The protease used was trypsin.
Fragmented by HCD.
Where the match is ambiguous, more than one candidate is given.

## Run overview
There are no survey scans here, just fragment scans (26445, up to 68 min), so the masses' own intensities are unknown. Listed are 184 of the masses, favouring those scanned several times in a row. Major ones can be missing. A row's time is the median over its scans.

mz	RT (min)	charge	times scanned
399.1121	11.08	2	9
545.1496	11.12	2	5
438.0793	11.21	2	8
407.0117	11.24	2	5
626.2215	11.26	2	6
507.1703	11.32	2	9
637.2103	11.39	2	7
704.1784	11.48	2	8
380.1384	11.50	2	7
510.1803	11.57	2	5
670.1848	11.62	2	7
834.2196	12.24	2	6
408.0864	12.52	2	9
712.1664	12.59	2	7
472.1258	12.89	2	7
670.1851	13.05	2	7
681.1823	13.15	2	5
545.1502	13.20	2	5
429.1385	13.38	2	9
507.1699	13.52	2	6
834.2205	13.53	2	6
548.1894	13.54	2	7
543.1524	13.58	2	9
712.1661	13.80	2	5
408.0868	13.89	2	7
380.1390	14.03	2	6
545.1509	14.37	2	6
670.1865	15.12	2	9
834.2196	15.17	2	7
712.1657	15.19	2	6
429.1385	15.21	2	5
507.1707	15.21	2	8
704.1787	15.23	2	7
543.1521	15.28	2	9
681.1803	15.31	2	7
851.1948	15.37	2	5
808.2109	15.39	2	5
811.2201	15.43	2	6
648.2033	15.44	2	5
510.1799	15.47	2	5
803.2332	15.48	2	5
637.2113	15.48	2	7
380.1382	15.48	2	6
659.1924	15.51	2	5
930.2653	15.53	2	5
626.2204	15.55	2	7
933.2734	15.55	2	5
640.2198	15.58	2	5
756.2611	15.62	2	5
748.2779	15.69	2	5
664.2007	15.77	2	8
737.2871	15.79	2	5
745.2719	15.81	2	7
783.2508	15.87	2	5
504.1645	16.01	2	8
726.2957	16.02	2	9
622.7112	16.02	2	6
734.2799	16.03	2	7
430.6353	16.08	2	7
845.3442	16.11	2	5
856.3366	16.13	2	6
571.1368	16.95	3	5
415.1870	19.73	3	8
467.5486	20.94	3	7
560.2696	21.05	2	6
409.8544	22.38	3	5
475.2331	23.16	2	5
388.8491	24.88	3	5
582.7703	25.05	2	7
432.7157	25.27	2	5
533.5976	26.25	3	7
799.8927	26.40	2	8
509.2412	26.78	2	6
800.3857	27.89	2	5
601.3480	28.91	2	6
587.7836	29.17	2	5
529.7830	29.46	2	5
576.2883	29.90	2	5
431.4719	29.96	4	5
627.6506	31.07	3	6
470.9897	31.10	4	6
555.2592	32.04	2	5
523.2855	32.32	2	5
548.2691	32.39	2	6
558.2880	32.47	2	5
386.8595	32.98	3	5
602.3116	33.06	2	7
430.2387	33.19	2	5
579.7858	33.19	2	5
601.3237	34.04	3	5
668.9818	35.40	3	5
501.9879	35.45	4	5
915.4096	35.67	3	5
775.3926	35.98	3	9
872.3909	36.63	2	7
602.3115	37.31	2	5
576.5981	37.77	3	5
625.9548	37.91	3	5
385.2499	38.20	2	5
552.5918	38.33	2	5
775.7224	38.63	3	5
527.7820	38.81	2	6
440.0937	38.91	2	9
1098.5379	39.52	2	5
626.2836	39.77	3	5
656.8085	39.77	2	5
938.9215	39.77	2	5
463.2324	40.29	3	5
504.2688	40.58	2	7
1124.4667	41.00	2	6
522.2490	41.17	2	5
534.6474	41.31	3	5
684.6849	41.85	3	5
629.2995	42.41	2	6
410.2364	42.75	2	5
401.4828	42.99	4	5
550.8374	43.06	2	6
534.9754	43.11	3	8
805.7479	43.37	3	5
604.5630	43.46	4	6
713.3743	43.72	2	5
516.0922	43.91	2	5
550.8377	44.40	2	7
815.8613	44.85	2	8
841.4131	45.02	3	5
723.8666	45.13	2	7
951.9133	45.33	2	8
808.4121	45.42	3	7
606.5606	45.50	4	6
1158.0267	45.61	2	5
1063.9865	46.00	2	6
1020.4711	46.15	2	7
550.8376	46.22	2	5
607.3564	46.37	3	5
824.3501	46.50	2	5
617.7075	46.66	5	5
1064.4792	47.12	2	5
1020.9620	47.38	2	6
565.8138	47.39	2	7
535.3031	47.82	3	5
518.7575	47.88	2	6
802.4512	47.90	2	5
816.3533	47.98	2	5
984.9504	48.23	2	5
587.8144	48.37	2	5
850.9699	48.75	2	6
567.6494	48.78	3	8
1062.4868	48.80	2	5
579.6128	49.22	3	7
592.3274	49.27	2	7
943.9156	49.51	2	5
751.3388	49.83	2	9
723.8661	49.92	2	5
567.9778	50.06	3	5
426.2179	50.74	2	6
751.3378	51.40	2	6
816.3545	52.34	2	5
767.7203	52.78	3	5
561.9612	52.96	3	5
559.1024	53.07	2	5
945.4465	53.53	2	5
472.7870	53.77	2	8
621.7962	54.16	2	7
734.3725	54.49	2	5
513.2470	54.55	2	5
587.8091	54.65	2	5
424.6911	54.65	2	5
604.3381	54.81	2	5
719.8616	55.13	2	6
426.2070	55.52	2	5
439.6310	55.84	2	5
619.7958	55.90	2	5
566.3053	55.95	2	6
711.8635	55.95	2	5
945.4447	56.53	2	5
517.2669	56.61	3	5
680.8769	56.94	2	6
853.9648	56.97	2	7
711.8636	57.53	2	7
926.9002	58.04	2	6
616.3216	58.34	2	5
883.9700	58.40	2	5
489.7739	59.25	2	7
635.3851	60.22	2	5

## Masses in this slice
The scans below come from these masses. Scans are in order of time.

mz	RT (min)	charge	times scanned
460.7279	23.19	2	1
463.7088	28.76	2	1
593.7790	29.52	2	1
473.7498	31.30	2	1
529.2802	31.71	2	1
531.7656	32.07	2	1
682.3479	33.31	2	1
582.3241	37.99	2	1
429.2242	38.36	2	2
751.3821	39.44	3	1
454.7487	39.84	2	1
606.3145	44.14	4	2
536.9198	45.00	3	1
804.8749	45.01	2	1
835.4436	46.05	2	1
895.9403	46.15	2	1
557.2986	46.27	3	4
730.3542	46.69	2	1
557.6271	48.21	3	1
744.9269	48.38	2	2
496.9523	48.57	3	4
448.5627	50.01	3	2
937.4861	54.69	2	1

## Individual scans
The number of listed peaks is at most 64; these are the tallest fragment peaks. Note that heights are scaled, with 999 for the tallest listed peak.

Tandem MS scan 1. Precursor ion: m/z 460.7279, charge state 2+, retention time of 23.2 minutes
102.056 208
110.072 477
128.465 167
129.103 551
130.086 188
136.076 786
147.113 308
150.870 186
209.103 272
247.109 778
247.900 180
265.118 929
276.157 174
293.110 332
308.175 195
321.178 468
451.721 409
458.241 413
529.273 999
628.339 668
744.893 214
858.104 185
Peak identities:
102.06 → a_1
110.07 → imm H
129.10 → y_1-H2O
130.09 → y_1-NH3
136.08 → imm Y
147.11 → y_1
209.10 → internal AH
265.12 → a_2
293.11 → b_2
321.18 → y_3
451.72 → precursor-H2O^2
458.24 → y_4
529.27 → y_5
628.34 → y_6
Assignment: EYVAHSSK
Estimated probability: 0.95
Other contenders: -

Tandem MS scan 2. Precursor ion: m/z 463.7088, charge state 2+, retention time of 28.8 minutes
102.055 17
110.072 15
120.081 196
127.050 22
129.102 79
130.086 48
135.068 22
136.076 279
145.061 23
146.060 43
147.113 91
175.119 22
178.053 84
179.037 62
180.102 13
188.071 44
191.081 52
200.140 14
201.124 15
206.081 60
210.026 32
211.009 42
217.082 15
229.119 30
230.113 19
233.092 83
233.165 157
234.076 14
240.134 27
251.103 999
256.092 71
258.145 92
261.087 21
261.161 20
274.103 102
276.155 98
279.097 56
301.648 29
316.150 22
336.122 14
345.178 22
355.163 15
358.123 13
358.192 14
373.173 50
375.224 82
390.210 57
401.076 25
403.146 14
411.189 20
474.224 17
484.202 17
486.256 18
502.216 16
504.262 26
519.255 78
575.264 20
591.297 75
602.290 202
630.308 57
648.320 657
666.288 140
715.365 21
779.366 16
Peak identities:
102.06 → imm E
127.05 → internal GS-H2O
129.10 → y_1-H2O
130.09 → y_1-NH3
136.08 → imm Y
145.06 → internal GS
147.11 → y_1
201.12 → internal EV-CO
217.08 → internal SE
229.12 → internal EV
251.10 → a_2
256.09 → internal GSE-H2O
258.15 → y_2-H2O
261.09 → b_2-H2O
274.10 → internal GSE
276.16 → y_2
279.10 → b_2
316.15 → y_6-NH3^2
336.12 → b_3
358.19 → y_3-NH3
373.17 → internal GSEV
375.22 → y_3
486.26 → y_4-H2O
504.26 → y_4
591.30 → y_5
630.31 → y_6-H2O
648.32 → y_6
Assignment: DYGSEVEK
Estimated probability: 0.99
Other contenders: -

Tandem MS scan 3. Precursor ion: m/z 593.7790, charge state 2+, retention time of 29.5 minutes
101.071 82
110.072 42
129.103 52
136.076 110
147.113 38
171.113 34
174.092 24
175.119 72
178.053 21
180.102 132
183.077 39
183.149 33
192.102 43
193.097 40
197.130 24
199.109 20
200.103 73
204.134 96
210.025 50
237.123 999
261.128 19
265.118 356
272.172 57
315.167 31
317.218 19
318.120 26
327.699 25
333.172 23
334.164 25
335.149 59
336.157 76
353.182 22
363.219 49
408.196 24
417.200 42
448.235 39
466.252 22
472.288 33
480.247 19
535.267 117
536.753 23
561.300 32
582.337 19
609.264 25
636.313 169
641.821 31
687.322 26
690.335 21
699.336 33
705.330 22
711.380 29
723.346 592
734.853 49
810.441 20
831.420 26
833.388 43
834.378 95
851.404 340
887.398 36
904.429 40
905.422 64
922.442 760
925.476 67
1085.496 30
Peak identities:
101.07 → imm Q
136.08 → imm Y
175.12 → y_1
200.10 → internal AQ
237.12 → a_2
265.12 → b_2
318.12 → y_2-NH3
335.15 → y_2
336.16 → b_3
417.20 → y_7-H2O^2
448.24 → y_3
535.27 → y_4
636.31 → y_5
705.33 → y_6-H2O
723.35 → y_6
833.39 → y_7-H2O
834.38 → y_7-NH3
851.40 → y_7
904.43 → y_8-H2O
905.42 → y_8-NH3
922.44 → y_8
1085.50 → y_9
Assignment: TYAQSTSIC(+57.02)R
Estimated probability: 0.99
Other contenders: -
Likely also present: LM(+15.99)DVEHQIGK (2+, m/z 593.30): y_1 147.11, y_2 204.13, b_2 261.13, y_3 317.22, y_5 582.34, y_6 711.38, y_8 925.48

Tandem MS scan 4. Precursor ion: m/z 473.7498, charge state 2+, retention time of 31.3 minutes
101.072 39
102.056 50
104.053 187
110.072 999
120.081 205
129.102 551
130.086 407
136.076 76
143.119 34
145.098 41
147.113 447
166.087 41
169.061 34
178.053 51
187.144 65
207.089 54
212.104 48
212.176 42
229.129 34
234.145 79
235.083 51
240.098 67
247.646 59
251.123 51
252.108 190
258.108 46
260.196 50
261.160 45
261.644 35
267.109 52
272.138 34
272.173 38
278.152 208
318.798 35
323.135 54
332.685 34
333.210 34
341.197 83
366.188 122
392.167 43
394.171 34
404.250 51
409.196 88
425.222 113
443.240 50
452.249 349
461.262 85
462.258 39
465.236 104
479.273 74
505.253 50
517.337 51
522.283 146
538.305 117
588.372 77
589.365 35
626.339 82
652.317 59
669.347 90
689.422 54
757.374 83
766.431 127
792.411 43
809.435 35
Peak identities:
104.05 → imm M
110.07 → imm H
120.08 → imm F
129.10 → y_1-H2O
130.09 → y_1-NH3
147.11 → y_1
235.08 → b_2-NH3
252.11 → b_2
261.16 → internal LF
261.64 → b_4^2
272.14 → internal NR(+0.98)
278.15 → y_2
392.17 → b_3-NH3
409.20 → b_3
425.22 → y_3
465.24 → precursor-NH3^2
505.25 → b_4-NH3
522.28 → b_4
538.31 → y_4
652.32 → b_5-NH3
669.35 → b_5
792.41 → y_6-NH3
809.44 → y_6
Assignment: HNR(+0.98)LFMK
Estimated probability: 0.90
Other contenders: -

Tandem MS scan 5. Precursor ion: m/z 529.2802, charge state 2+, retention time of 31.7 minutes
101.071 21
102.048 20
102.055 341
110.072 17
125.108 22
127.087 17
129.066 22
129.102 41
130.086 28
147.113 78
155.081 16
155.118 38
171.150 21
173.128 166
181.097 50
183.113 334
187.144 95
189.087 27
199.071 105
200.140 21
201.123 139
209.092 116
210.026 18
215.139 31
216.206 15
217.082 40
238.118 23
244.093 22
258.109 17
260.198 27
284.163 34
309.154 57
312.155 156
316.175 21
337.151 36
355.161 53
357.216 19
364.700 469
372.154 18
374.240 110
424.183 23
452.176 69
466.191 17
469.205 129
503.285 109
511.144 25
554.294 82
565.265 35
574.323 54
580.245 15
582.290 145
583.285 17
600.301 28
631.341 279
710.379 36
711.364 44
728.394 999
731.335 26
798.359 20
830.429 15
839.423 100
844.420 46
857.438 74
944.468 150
Peak identities:
101.07 → internal GA-CO
102.06 → imm E
127.09 → internal PG-CO
129.07 → internal GA
129.10 → y_1-H2O
130.09 → y_1-NH3
147.11 → y_1
155.08 → internal PG
173.13 → a_2
183.11 → b_2-H2O
189.09 → internal SE-CO
199.07 → internal SE-H2O
201.12 → b_2
217.08 → internal SE
244.09 → internal EN
258.11 → internal GAE
260.20 → y_2
312.16 → b_3-H2O
316.18 → y_6^2
355.16 → internal EPGA
357.22 → y_3-NH3
364.70 → y_7^2
372.15 → internal GAEN
374.24 → y_3
469.21 → internal PGAEN
503.29 → y_4
574.32 → y_5
582.29 → internal PGAENI
631.34 → y_6
710.38 → y_7-H2O
711.36 → y_7-NH3
728.39 → y_7
798.36 → b_8
839.42 → y_8-H2O
857.44 → y_8
944.47 → y_9
Assignment: LSEPGAENIK
Estimated probability: 0.99
Other contenders: -

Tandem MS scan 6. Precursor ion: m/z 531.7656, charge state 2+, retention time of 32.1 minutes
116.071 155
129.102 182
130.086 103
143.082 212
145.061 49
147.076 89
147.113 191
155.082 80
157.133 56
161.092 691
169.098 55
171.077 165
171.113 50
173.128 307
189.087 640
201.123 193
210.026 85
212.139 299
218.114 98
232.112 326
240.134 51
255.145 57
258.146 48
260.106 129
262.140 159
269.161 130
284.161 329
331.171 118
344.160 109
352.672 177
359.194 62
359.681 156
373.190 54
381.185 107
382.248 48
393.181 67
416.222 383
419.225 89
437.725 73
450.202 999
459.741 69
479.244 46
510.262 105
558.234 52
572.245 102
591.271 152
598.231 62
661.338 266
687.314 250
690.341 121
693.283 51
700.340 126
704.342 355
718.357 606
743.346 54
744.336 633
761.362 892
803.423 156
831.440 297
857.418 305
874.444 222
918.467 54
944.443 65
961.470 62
Peak identities:
129.10 → y_1-H2O
130.09 → y_1-NH3
147.11 → y_1
155.08 → internal GP
161.09 → a_2
171.08 → b_2-H2O
171.11 → internal LG
173.13 → internal SL-CO
189.09 → b_2
201.12 → internal SL
240.13 → internal SLG-H2O
255.15 → internal PR(+0.98)
258.15 → internal SLG
262.14 → y_2
284.16 → b_3-H2O
344.16 → y_6-NH3^2
352.67 → y_6^2
359.19 → b_4
381.19 → y_7^2
393.18 → y_3
437.73 → y_8^2
450.20 → y_4
558.23 → internal PR(+0.98)GMD
687.31 → y_6-NH3
704.34 → y_6
743.35 → y_7-H2O
744.34 → y_7-NH3
761.36 → y_7
857.42 → y_8-NH3
874.44 → y_8
944.44 → y_9-NH3
961.47 → y_9
Assignment: TSLGPR(+0.98)GMDK
Estimated probability: 0.90
Other contenders: -

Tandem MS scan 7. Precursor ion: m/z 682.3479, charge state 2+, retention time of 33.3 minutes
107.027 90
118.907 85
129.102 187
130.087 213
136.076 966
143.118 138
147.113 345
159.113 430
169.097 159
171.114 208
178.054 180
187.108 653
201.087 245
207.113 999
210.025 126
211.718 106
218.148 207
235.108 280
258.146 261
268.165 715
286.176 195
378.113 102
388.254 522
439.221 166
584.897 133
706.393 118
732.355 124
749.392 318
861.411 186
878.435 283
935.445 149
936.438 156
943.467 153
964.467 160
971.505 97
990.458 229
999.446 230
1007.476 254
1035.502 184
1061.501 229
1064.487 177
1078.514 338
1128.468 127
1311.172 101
Peak identities:
129.10 → y_1-H2O
130.09 → y_1-NH3
143.12 → internal VA-CO
147.11 → y_1
159.11 → a_2
169.10 → b_2-H2O
171.11 → internal VA
187.11 → b_2
201.09 → internal AE
218.15 → y_2
258.15 → internal SVA
268.17 → b_3-H2O
286.18 → b_3
388.25 → y_4
749.39 → y_7
861.41 → y_8-NH3
878.44 → y_8
990.46 → y_9-NH3
1007.48 → y_9
1061.50 → y_10-NH3
1078.51 → y_10
Assignment: VSVAEEGM(+15.99)R(+0.98)GLAK
Estimated probability: 0.90
Other contenders: -

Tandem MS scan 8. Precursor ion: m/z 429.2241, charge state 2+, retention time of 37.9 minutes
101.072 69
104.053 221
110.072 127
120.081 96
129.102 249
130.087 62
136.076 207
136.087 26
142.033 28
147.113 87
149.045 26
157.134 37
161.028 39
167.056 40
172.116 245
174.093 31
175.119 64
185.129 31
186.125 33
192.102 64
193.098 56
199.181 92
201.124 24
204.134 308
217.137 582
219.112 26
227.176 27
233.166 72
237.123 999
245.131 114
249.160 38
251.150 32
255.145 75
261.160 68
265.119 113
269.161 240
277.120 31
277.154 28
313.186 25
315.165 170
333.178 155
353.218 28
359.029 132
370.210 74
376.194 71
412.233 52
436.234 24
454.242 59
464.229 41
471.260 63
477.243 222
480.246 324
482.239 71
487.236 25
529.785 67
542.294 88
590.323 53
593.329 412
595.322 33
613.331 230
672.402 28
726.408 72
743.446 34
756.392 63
Peak identities:
120.08 → imm F
129.10 → y_1-H2O
130.09 → y_1-NH3
136.08 → imm Y
147.11 → y_1
186.13 → y_2-H2O
204.13 → y_2
233.17 → internal IF-CO
237.12 → a_2
249.16 → internal YI-CO
261.16 → internal IF
265.12 → b_2
277.12 → internal FE
277.15 → internal YI
315.17 → y_3-H2O
333.18 → y_3
480.25 → y_4
593.33 → y_5
756.39 → y_6
Assignment: TYIFEGK
Estimated probability: 0.98
Other contenders: -

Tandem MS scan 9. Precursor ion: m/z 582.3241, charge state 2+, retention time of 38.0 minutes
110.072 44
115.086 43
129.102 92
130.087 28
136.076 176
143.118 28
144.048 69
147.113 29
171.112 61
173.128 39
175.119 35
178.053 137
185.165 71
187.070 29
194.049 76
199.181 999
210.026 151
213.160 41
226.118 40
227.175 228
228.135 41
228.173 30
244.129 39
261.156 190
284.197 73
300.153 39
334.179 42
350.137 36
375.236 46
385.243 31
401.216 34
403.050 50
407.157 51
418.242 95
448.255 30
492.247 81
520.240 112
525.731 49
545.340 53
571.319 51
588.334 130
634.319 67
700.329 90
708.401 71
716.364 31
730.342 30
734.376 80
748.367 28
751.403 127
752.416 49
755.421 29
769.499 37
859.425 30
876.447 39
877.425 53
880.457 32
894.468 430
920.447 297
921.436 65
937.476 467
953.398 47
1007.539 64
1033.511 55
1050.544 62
Peak identities:
129.10 → y_1-H2O
130.09 → y_1-NH3
136.08 → imm Y
143.12 → internal IG-CO
147.11 → y_1
171.11 → internal IG
187.07 → internal GE
199.18 → a_2
227.18 → b_2
244.13 → y_2-NH3
261.16 → y_2
284.20 → b_3
300.15 → internal IGE
334.18 → internal YGL
350.14 → internal GEY
401.22 → y_3-NH3
407.16 → internal GEYG
418.24 → y_3
571.32 → y_5-NH3
751.40 → y_6
880.46 → y_7
920.45 → y_8-NH3
937.48 → y_8
Assignment: IIGEYGLR(+0.98)NK
Estimated probability: 0.65
Other contenders: LIGEYGLR(+0.98)NK, 0.25

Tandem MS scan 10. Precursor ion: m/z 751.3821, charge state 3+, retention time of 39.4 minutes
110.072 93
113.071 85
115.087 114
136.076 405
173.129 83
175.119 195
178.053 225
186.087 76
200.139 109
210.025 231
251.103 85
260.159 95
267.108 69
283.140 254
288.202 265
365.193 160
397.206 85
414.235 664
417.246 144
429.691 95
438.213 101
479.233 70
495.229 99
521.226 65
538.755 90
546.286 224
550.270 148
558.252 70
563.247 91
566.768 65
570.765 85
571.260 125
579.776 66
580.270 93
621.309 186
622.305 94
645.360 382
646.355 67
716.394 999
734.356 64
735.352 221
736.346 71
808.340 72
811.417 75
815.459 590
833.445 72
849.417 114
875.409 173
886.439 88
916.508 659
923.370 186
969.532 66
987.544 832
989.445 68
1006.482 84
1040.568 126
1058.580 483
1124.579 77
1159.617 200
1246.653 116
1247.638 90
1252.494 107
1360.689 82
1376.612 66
Peak identities:
110.07 → imm H
175.12 → y_1
186.09 → internal NA
200.14 → a_2
288.20 → y_2
365.19 → b_3
417.25 → y_3
438.21 → b_8-NH3^2
479.23 → b_4
495.23 → b_9-NH3^2
538.76 → b_10-NH3^2
546.29 → y_4
550.27 → b_5
621.31 → b_6
645.36 → y_5
716.39 → y_6
736.35 → b_7
815.46 → y_7
875.41 → b_8-NH3
916.51 → y_8
969.53 → y_9-H2O
987.54 → y_9
989.45 → b_9-NH3
1006.48 → b_9
1040.57 → y_10-H2O
1058.58 → y_10
1159.62 → y_11
1246.65 → y_12
1360.69 → y_13
Assignment: NLHNAAN(+0.98)RNSTAATVAVEELR
Estimated probability: 0.45
Other contenders: NLHNAANRN(+0.98)STAATVAVEELR, 0.45

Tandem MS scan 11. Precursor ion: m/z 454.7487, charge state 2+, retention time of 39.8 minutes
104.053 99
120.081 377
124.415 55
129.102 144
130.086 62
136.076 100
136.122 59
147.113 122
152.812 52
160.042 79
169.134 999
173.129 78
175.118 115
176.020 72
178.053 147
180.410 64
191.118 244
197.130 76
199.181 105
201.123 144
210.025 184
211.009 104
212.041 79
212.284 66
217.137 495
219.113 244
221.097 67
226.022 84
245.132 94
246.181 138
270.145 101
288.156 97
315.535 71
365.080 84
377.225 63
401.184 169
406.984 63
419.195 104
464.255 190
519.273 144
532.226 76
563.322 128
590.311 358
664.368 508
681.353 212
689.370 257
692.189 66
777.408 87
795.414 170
Peak identities:
104.05 → imm M
129.10 → y_1-H2O
130.09 → y_1-NH3
147.11 → y_1
217.14 → a_2
245.13 → b_2
246.18 → y_2
270.15 → internal TVS-H2O
288.16 → internal TVS
377.23 → y_3
419.20 → internal MTVS
464.26 → y_4
563.32 → y_5
664.37 → y_6
777.41 → y_7-H2O
795.41 → y_7
Assignment: LMTVSMVK
Estimated probability: 0.99
Other contenders: -

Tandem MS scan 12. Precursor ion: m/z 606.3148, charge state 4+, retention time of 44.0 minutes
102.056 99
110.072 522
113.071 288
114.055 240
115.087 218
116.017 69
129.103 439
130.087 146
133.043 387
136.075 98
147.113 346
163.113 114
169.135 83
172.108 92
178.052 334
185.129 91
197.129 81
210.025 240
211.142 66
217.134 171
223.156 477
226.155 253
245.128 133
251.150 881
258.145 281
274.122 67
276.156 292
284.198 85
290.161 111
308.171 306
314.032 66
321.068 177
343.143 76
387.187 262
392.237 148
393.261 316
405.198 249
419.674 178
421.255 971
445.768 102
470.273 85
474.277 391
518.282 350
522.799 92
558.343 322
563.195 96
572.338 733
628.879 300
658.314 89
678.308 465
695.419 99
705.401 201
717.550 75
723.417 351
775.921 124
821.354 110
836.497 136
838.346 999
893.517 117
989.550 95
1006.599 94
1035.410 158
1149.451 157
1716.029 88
Peak identities: no ion series assigned
Assignment: unknown

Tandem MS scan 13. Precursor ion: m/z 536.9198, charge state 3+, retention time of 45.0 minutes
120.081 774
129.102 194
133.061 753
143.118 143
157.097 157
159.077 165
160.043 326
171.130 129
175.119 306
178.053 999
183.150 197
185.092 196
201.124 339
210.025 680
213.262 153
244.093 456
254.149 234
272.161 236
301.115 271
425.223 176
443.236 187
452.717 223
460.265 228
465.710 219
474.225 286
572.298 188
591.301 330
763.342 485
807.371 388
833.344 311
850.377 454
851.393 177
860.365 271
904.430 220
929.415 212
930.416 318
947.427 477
Peak identities:
120.08 → imm F
157.10 → internal PS-CO
175.12 → y_1
185.09 → internal PS
244.09 → b_2
254.15 → internal GIT-H2O
272.16 → internal GIT
301.12 → b_3
443.24 → y_3-NH3
460.27 → y_3
465.71 → y_8-NH3^2
474.23 → y_8^2
591.30 → y_4
763.34 → y_6
833.34 → y_7-NH3
850.38 → y_7
929.42 → y_8-H2O
930.42 → y_8-NH3
947.43 → y_8
Assignment: DQGITFPSGDMQR(+0.98)R
Estimated probability: 0.90
Other contenders: DQGITFPSGDMQRR(+0.98), 0.10

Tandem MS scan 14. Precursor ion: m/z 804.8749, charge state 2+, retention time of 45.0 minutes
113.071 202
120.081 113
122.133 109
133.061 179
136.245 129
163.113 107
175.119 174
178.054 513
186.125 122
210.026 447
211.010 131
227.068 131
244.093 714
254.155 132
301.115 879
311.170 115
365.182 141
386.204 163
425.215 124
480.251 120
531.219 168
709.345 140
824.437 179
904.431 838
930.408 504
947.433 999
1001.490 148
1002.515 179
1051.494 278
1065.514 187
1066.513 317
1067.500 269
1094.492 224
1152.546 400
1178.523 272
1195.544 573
The same neutral mass as scan 13, in a different charge state and at about the same time. The peaks in common include that scan's b_2, b_3, y_1 and y_8.
Peak identities:
120.08 → imm F
175.12 → y_1
227.07 → b_2-NH3
244.09 → b_2
301.12 → b_3
930.41 → y_8-NH3
947.43 → y_8
1094.49 → y_9
1178.52 → y_10-NH3
1195.54 → y_10
Assignment: DQGITFPSGDMQR(+0.98)R
Estimated probability: 0.85
Other contenders: -

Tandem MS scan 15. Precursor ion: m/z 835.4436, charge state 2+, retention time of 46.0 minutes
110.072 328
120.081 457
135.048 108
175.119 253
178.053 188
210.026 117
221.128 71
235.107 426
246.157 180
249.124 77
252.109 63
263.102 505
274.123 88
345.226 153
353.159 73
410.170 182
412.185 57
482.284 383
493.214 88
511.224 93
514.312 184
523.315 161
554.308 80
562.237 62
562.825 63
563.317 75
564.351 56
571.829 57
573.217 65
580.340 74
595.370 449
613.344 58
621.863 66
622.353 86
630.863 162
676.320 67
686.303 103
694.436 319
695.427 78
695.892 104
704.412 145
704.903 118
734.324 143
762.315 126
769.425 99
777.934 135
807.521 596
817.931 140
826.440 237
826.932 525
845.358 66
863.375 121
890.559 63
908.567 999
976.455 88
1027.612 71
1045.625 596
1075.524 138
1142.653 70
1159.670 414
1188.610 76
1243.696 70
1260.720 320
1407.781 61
Peak identities:
110.07 → imm H
120.08 → imm F
175.12 → y_1
221.13 → internal FT-CO
235.11 → a_2
246.16 → y_2
249.12 → internal FT
252.11 → internal NH
263.10 → b_2
345.23 → y_3
353.16 → internal TNH
410.17 → b_3
482.28 → y_4
493.21 → b_4-H2O
511.22 → b_4
514.31 → y_9-H2O^2
523.32 → y_9^2
571.83 → y_10-NH3^2
580.34 → y_10^2
595.37 → y_5
621.86 → y_11-H2O^2
622.35 → y_11-NH3^2
630.86 → y_11^2
694.44 → y_6
695.89 → y_12-NH3^2
734.32 → a_6
762.32 → b_6
769.43 → y_13-NH3^2
777.93 → y_13^2
807.52 → y_7
826.44 → precursor-H2O^2
826.93 → precursor-NH3^2
845.36 → b_7-H2O
863.38 → b_7
890.56 → y_8-H2O
908.57 → y_8
976.46 → b_8
1027.61 → y_9-H2O
1045.63 → y_9
1075.52 → b_9
1142.65 → y_10-NH3
1159.67 → y_10
1188.61 → b_10
1243.70 → y_11-NH3
1260.72 → y_11
1407.78 → y_12
Assignment: DFFTNHTLVLHVAR
Estimated probability: 0.99
Other contenders: -

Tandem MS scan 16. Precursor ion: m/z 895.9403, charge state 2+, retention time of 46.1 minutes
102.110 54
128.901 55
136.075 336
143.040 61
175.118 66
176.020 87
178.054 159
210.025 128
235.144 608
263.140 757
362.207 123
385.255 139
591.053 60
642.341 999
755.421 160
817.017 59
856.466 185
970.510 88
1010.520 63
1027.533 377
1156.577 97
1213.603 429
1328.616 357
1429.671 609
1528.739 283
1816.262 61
Peak identities:
136.08 → imm Y
175.12 → y_1
235.14 → a_2
263.14 → b_2
362.21 → b_3
385.26 → y_3
642.34 → y_5
755.42 → y_6
856.47 → y_7
970.51 → y_8
1027.53 → y_9
1156.58 → y_10
1213.60 → y_11
1328.62 → y_12
1429.67 → y_13
1528.74 → y_14
Assignment: YVVTDGEGNTLPC(+57.02)PLR
Estimated probability: 0.99
Other contenders: -

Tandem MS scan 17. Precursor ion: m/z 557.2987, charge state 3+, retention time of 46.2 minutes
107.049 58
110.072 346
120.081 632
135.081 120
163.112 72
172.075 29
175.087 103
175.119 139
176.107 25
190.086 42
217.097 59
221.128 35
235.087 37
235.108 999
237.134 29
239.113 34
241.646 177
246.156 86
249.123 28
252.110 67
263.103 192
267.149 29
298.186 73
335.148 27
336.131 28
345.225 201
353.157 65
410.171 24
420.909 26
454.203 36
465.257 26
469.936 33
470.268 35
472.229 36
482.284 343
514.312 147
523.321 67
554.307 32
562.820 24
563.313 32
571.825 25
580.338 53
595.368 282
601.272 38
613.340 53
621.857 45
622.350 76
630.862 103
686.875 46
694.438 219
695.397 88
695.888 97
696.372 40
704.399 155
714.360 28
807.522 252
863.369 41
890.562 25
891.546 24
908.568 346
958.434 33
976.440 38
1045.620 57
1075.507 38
Same neutral mass as scan 15, in a different charge state and at about the same time. Shared peaks include that scan's y_5, y_6, y_7, y_8, y_9, y_9^2, y_10^2 and y_11^2.
Peak identities:
110.07 → imm H
120.08 → imm F
175.12 → y_1
221.13 → internal FT-CO
235.11 → a_2
237.13 → internal HV
239.11 → internal HT
241.65 → y_4^2
246.16 → y_2
249.12 → internal FT
252.11 → internal NH
263.10 → b_2
298.19 → y_5^2
335.15 → internal TNH-H2O
345.23 → y_3
353.16 → internal TNH
410.17 → b_3
420.91 → y_11^3
454.20 → internal TNHT
465.26 → y_4-NH3
469.94 → y_12^3
470.27 → y_12^3 13C
482.28 → y_4
514.31 → y_9-H2O^2
523.32 → y_9^2
571.83 → y_10-NH3^2
580.34 → y_10^2
595.37 → y_5
621.86 → y_11-H2O^2
622.35 → y_11-NH3^2
630.86 → y_11^2
694.44 → y_6
695.40 → y_12-H2O^2
695.89 → y_12-NH3^2
704.40 → y_12^2
807.52 → y_7
863.37 → b_7
890.56 → y_8-H2O
891.55 → y_8-NH3
908.57 → y_8
958.43 → b_8-H2O
1045.62 → y_9
Assignment: DFFTNHTLVLHVAR
Estimated probability: 0.99
Other contenders: -

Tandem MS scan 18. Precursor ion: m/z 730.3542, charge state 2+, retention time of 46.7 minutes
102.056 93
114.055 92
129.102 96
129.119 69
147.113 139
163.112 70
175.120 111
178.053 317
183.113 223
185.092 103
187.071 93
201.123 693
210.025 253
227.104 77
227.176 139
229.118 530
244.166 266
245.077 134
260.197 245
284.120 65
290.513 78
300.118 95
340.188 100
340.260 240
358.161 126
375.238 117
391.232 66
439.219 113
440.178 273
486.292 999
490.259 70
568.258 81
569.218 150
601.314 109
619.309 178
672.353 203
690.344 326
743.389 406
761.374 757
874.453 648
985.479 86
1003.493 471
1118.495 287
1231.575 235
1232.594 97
Peak identities:
102.06 → a_1
129.10 → y_1-H2O
147.11 → y_1
187.07 → internal AD
201.12 → a_2
227.10 → internal PE
229.12 → b_2
245.08 → internal DE
260.20 → y_2
340.19 → internal PEL
358.16 → internal LDE
439.22 → b_4-H2O
486.29 → y_4
568.26 → b_5-H2O
601.31 → y_5
672.35 → y_6
743.39 → y_7
985.48 → y_9-H2O
1003.49 → y_9
1118.50 → y_10
1231.58 → y_11
Assignment: EVLDEMAADPELK
Estimated probability: 0.99
Other contenders: -

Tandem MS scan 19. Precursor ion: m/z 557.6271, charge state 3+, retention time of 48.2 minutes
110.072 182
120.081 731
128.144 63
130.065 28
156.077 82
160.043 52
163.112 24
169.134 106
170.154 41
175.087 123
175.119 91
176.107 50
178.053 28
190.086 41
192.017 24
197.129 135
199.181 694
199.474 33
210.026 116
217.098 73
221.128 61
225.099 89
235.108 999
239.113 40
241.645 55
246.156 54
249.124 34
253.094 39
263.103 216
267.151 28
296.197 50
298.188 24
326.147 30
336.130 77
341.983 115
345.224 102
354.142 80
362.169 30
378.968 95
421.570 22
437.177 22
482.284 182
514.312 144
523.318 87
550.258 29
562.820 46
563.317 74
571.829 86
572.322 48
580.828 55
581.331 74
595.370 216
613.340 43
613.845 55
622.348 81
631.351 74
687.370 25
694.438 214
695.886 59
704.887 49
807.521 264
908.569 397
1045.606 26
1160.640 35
Compared with scan 17, the neutral mass is about 0.99 Da heavier. Recurring here: scan 17's y_4, y_4^2, y_5, y_5^2, y_6, y_7, y_8 and y_9^2. Moved by the same mass, divided by the ion's charge: that scan's y_10^2 to 580.83, y_11^2 to 631.35, y_12^2 to 704.89.
Peak identities:
110.07 → imm H
120.08 → imm F
175.12 → y_1
221.13 → internal FT-CO
225.10 → internal N(+0.98)H-CO
235.11 → a_2
239.11 → internal HT
241.65 → y_4^2
246.16 → y_2
249.12 → internal FT
253.09 → internal N(+0.98)H
263.10 → b_2
298.19 → y_5^2
336.13 → internal TN(+0.98)H-H2O
345.22 → y_3
354.14 → internal TN(+0.98)H
482.28 → y_4
514.31 → y_9-H2O^2
523.32 → y_9^2
571.83 → y_10-H2O^2
572.32 → y_10-NH3^2
580.83 → y_10^2
581.33 → y_10^2 13C
595.37 → y_5
622.35 → y_11-H2O^2
631.35 → y_11^2
694.44 → y_6
695.89 → y_12-H2O^2
704.89 → y_12^2
807.52 → y_7
908.57 → y_8
1160.64 → y_10
Assignment: DFFTN(+0.98)HTLVLHVAR
Estimated probability: 0.99
Other contenders: -

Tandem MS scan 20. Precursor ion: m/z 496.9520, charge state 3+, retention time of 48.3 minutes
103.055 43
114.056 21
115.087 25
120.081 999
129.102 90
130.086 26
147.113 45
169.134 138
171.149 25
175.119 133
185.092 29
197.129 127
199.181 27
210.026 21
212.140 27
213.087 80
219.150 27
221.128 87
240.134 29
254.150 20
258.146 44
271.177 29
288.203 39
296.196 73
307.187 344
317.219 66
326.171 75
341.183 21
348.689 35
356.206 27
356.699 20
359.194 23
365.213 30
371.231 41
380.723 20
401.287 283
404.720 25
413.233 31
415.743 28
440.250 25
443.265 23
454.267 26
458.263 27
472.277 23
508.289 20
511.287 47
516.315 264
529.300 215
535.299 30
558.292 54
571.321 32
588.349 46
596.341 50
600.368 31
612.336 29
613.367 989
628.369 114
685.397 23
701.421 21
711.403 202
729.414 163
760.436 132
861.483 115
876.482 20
Peak identities:
120.08 → imm F
175.12 → y_1
185.09 → internal PD-CO
213.09 → internal PD
240.13 → b_2-H2O
258.15 → b_2
271.18 → y_2-NH3
288.20 → y_2
307.19 → y_5^2
326.17 → internal PDI
356.21 → b_7-H2O^2
356.70 → b_7-NH3^2
359.19 → internal SAVT
365.21 → b_7^2
371.23 → b_3
380.72 → y_6^2
401.29 → y_3
440.25 → b_4-H2O
458.26 → b_4
511.29 → b_5-H2O
516.32 → y_4
529.30 → b_5
596.34 → y_5-NH3
600.37 → a_6
613.37 → y_5
628.37 → b_6
701.42 → a_7
711.40 → b_7-H2O
729.41 → b_7
760.44 → y_6
861.48 → y_7
876.48 → b_8
Assignment: KELSAVTFPDIIR
Estimated probability: 0.99
Other contenders: -

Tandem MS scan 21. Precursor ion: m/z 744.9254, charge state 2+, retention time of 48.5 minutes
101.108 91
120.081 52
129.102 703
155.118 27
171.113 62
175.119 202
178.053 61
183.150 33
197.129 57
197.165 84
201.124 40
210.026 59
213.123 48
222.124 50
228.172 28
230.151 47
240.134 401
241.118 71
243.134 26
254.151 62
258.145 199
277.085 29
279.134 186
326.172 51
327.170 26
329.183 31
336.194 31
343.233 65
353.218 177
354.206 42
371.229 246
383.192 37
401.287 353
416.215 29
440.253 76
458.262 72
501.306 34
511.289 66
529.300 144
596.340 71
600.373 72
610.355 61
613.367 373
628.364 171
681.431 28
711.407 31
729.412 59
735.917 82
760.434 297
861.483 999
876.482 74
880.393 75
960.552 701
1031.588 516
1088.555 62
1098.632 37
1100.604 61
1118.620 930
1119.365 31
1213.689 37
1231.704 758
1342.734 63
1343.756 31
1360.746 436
Same neutral mass as scan 20, at another charge and at about the same time. Shared peaks include scan 20's b_6, b_7, b_8, y_1, y_3, y_5, y_6 and y_7.
Peak identities:
101.11 → a_1
120.08 → imm F
171.11 → internal AV
175.12 → y_1
201.12 → internal LS
230.15 → a_2
240.13 → b_2-H2O
241.12 → b_2-NH3
243.13 → internal EL
258.15 → b_2
326.17 → internal PDI
343.23 → a_3
353.22 → b_3-H2O
354.21 → b_3-NH3
371.23 → b_3
401.29 → y_3
440.25 → b_4-H2O
458.26 → b_4
501.31 → a_5
511.29 → b_5-H2O
529.30 → b_5
596.34 → y_5-NH3
600.37 → a_6
610.36 → b_6-H2O
613.37 → y_5
628.36 → b_6
711.41 → b_7-H2O
729.41 → b_7
735.92 → precursor-H2O^2
760.43 → y_6
861.48 → y_7
876.48 → b_8
960.55 → y_8
1031.59 → y_9
1088.56 → b_10
1100.60 → y_10-H2O
1118.62 → y_10
1213.69 → y_11-H2O
1231.70 → y_11
1342.73 → y_12-H2O
1360.75 → y_12
Assignment: KELSAVTFPDIIR
Estimated probability: 0.99
Other contenders: -

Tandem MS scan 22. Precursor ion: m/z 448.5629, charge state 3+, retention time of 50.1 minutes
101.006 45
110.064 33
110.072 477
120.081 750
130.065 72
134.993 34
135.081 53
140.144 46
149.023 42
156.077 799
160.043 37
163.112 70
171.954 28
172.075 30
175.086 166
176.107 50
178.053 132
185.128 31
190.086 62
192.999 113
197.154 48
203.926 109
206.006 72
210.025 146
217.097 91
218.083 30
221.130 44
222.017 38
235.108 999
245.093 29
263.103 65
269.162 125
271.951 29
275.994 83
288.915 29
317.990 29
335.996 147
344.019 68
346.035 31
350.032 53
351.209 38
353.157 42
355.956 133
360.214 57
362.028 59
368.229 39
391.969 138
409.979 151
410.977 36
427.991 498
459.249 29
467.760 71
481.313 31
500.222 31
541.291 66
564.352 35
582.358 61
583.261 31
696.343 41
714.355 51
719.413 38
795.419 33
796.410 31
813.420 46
Compared with scan 15, this peptide measures about 326.21 Da lighter. Shared peaks include that scan's b_2. Shifted by that mass: scan 15's y_4 to 156.08 (y_1 here), y_5 to 269.16 (y_2 here), y_6 to 368.23 (y_3 here), y_7 to 481.31 (y_4 here), y_8 to 582.36 (y_5 here).
Peak identities:
110.07 → imm H
120.08 → imm F
156.08 → y_1
235.11 → a_2
245.09 → b_2-H2O
263.10 → b_2
269.16 → y_2
351.21 → y_6-H2O^2
353.16 → internal TNH
360.21 → y_6^2
368.23 → y_3
459.25 → y_8-NH3^2
467.76 → y_8^2
481.31 → y_4
500.22 → internal FTNH
541.29 → y_9^2
564.35 → y_5-H2O
582.36 → y_5
719.41 → y_6
Assignment: DFFTNHTLVLH
Estimated probability: 0.99
Other contenders: -

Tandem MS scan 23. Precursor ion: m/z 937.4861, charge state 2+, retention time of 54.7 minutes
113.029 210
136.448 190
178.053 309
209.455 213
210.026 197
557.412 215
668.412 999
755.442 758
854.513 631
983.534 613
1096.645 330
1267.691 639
Peak identities:
668.41 → y_6
755.44 → y_7
854.51 → y_8
983.53 → y_9
1096.65 → y_10
1267.69 → y_12
Assignment: SGLDSFGNLEVSPPVTVR
Estimated probability: 0.90
Other contenders: -

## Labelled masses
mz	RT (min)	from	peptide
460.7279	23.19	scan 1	EYVAHSSK
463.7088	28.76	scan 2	DYGSEVEK
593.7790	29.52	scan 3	TYAQSTSIC(+57.02)R
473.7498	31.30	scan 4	HNR(+0.98)LFMK
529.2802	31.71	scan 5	LSEPGAENIK
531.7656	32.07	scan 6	TSLGPR(+0.98)GMDK
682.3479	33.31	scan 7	VSVAEEGM(+15.99)R(+0.98)GLAK
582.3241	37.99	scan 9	IIGEYGLR(+0.98)NK (I or L uncertain)
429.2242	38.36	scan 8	TYIFEGK
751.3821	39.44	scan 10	NLHNAAN(+0.98)RNSTAATVAVEELR (uncertain)
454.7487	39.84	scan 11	LMTVSMVK
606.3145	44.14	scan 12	unlabelled
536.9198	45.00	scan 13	DQGITFPSGDMQR(+0.98)R (site uncertain)
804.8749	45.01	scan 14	DQGITFPSGDMQR(+0.98)R
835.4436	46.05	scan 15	DFFTNHTLVLHVAR
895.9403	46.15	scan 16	YVVTDGEGNTLPC(+57.02)PLR
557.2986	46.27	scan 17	DFFTNHTLVLHVAR
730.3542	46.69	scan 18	EVLDEMAADPELK
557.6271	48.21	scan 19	DFFTN(+0.98)HTLVLHVAR
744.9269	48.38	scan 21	KELSAVTFPDIIR
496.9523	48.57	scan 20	KELSAVTFPDIIR
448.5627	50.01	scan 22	DFFTNHTLVLH
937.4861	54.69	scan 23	SGLDSFGNLEVSPPVTVR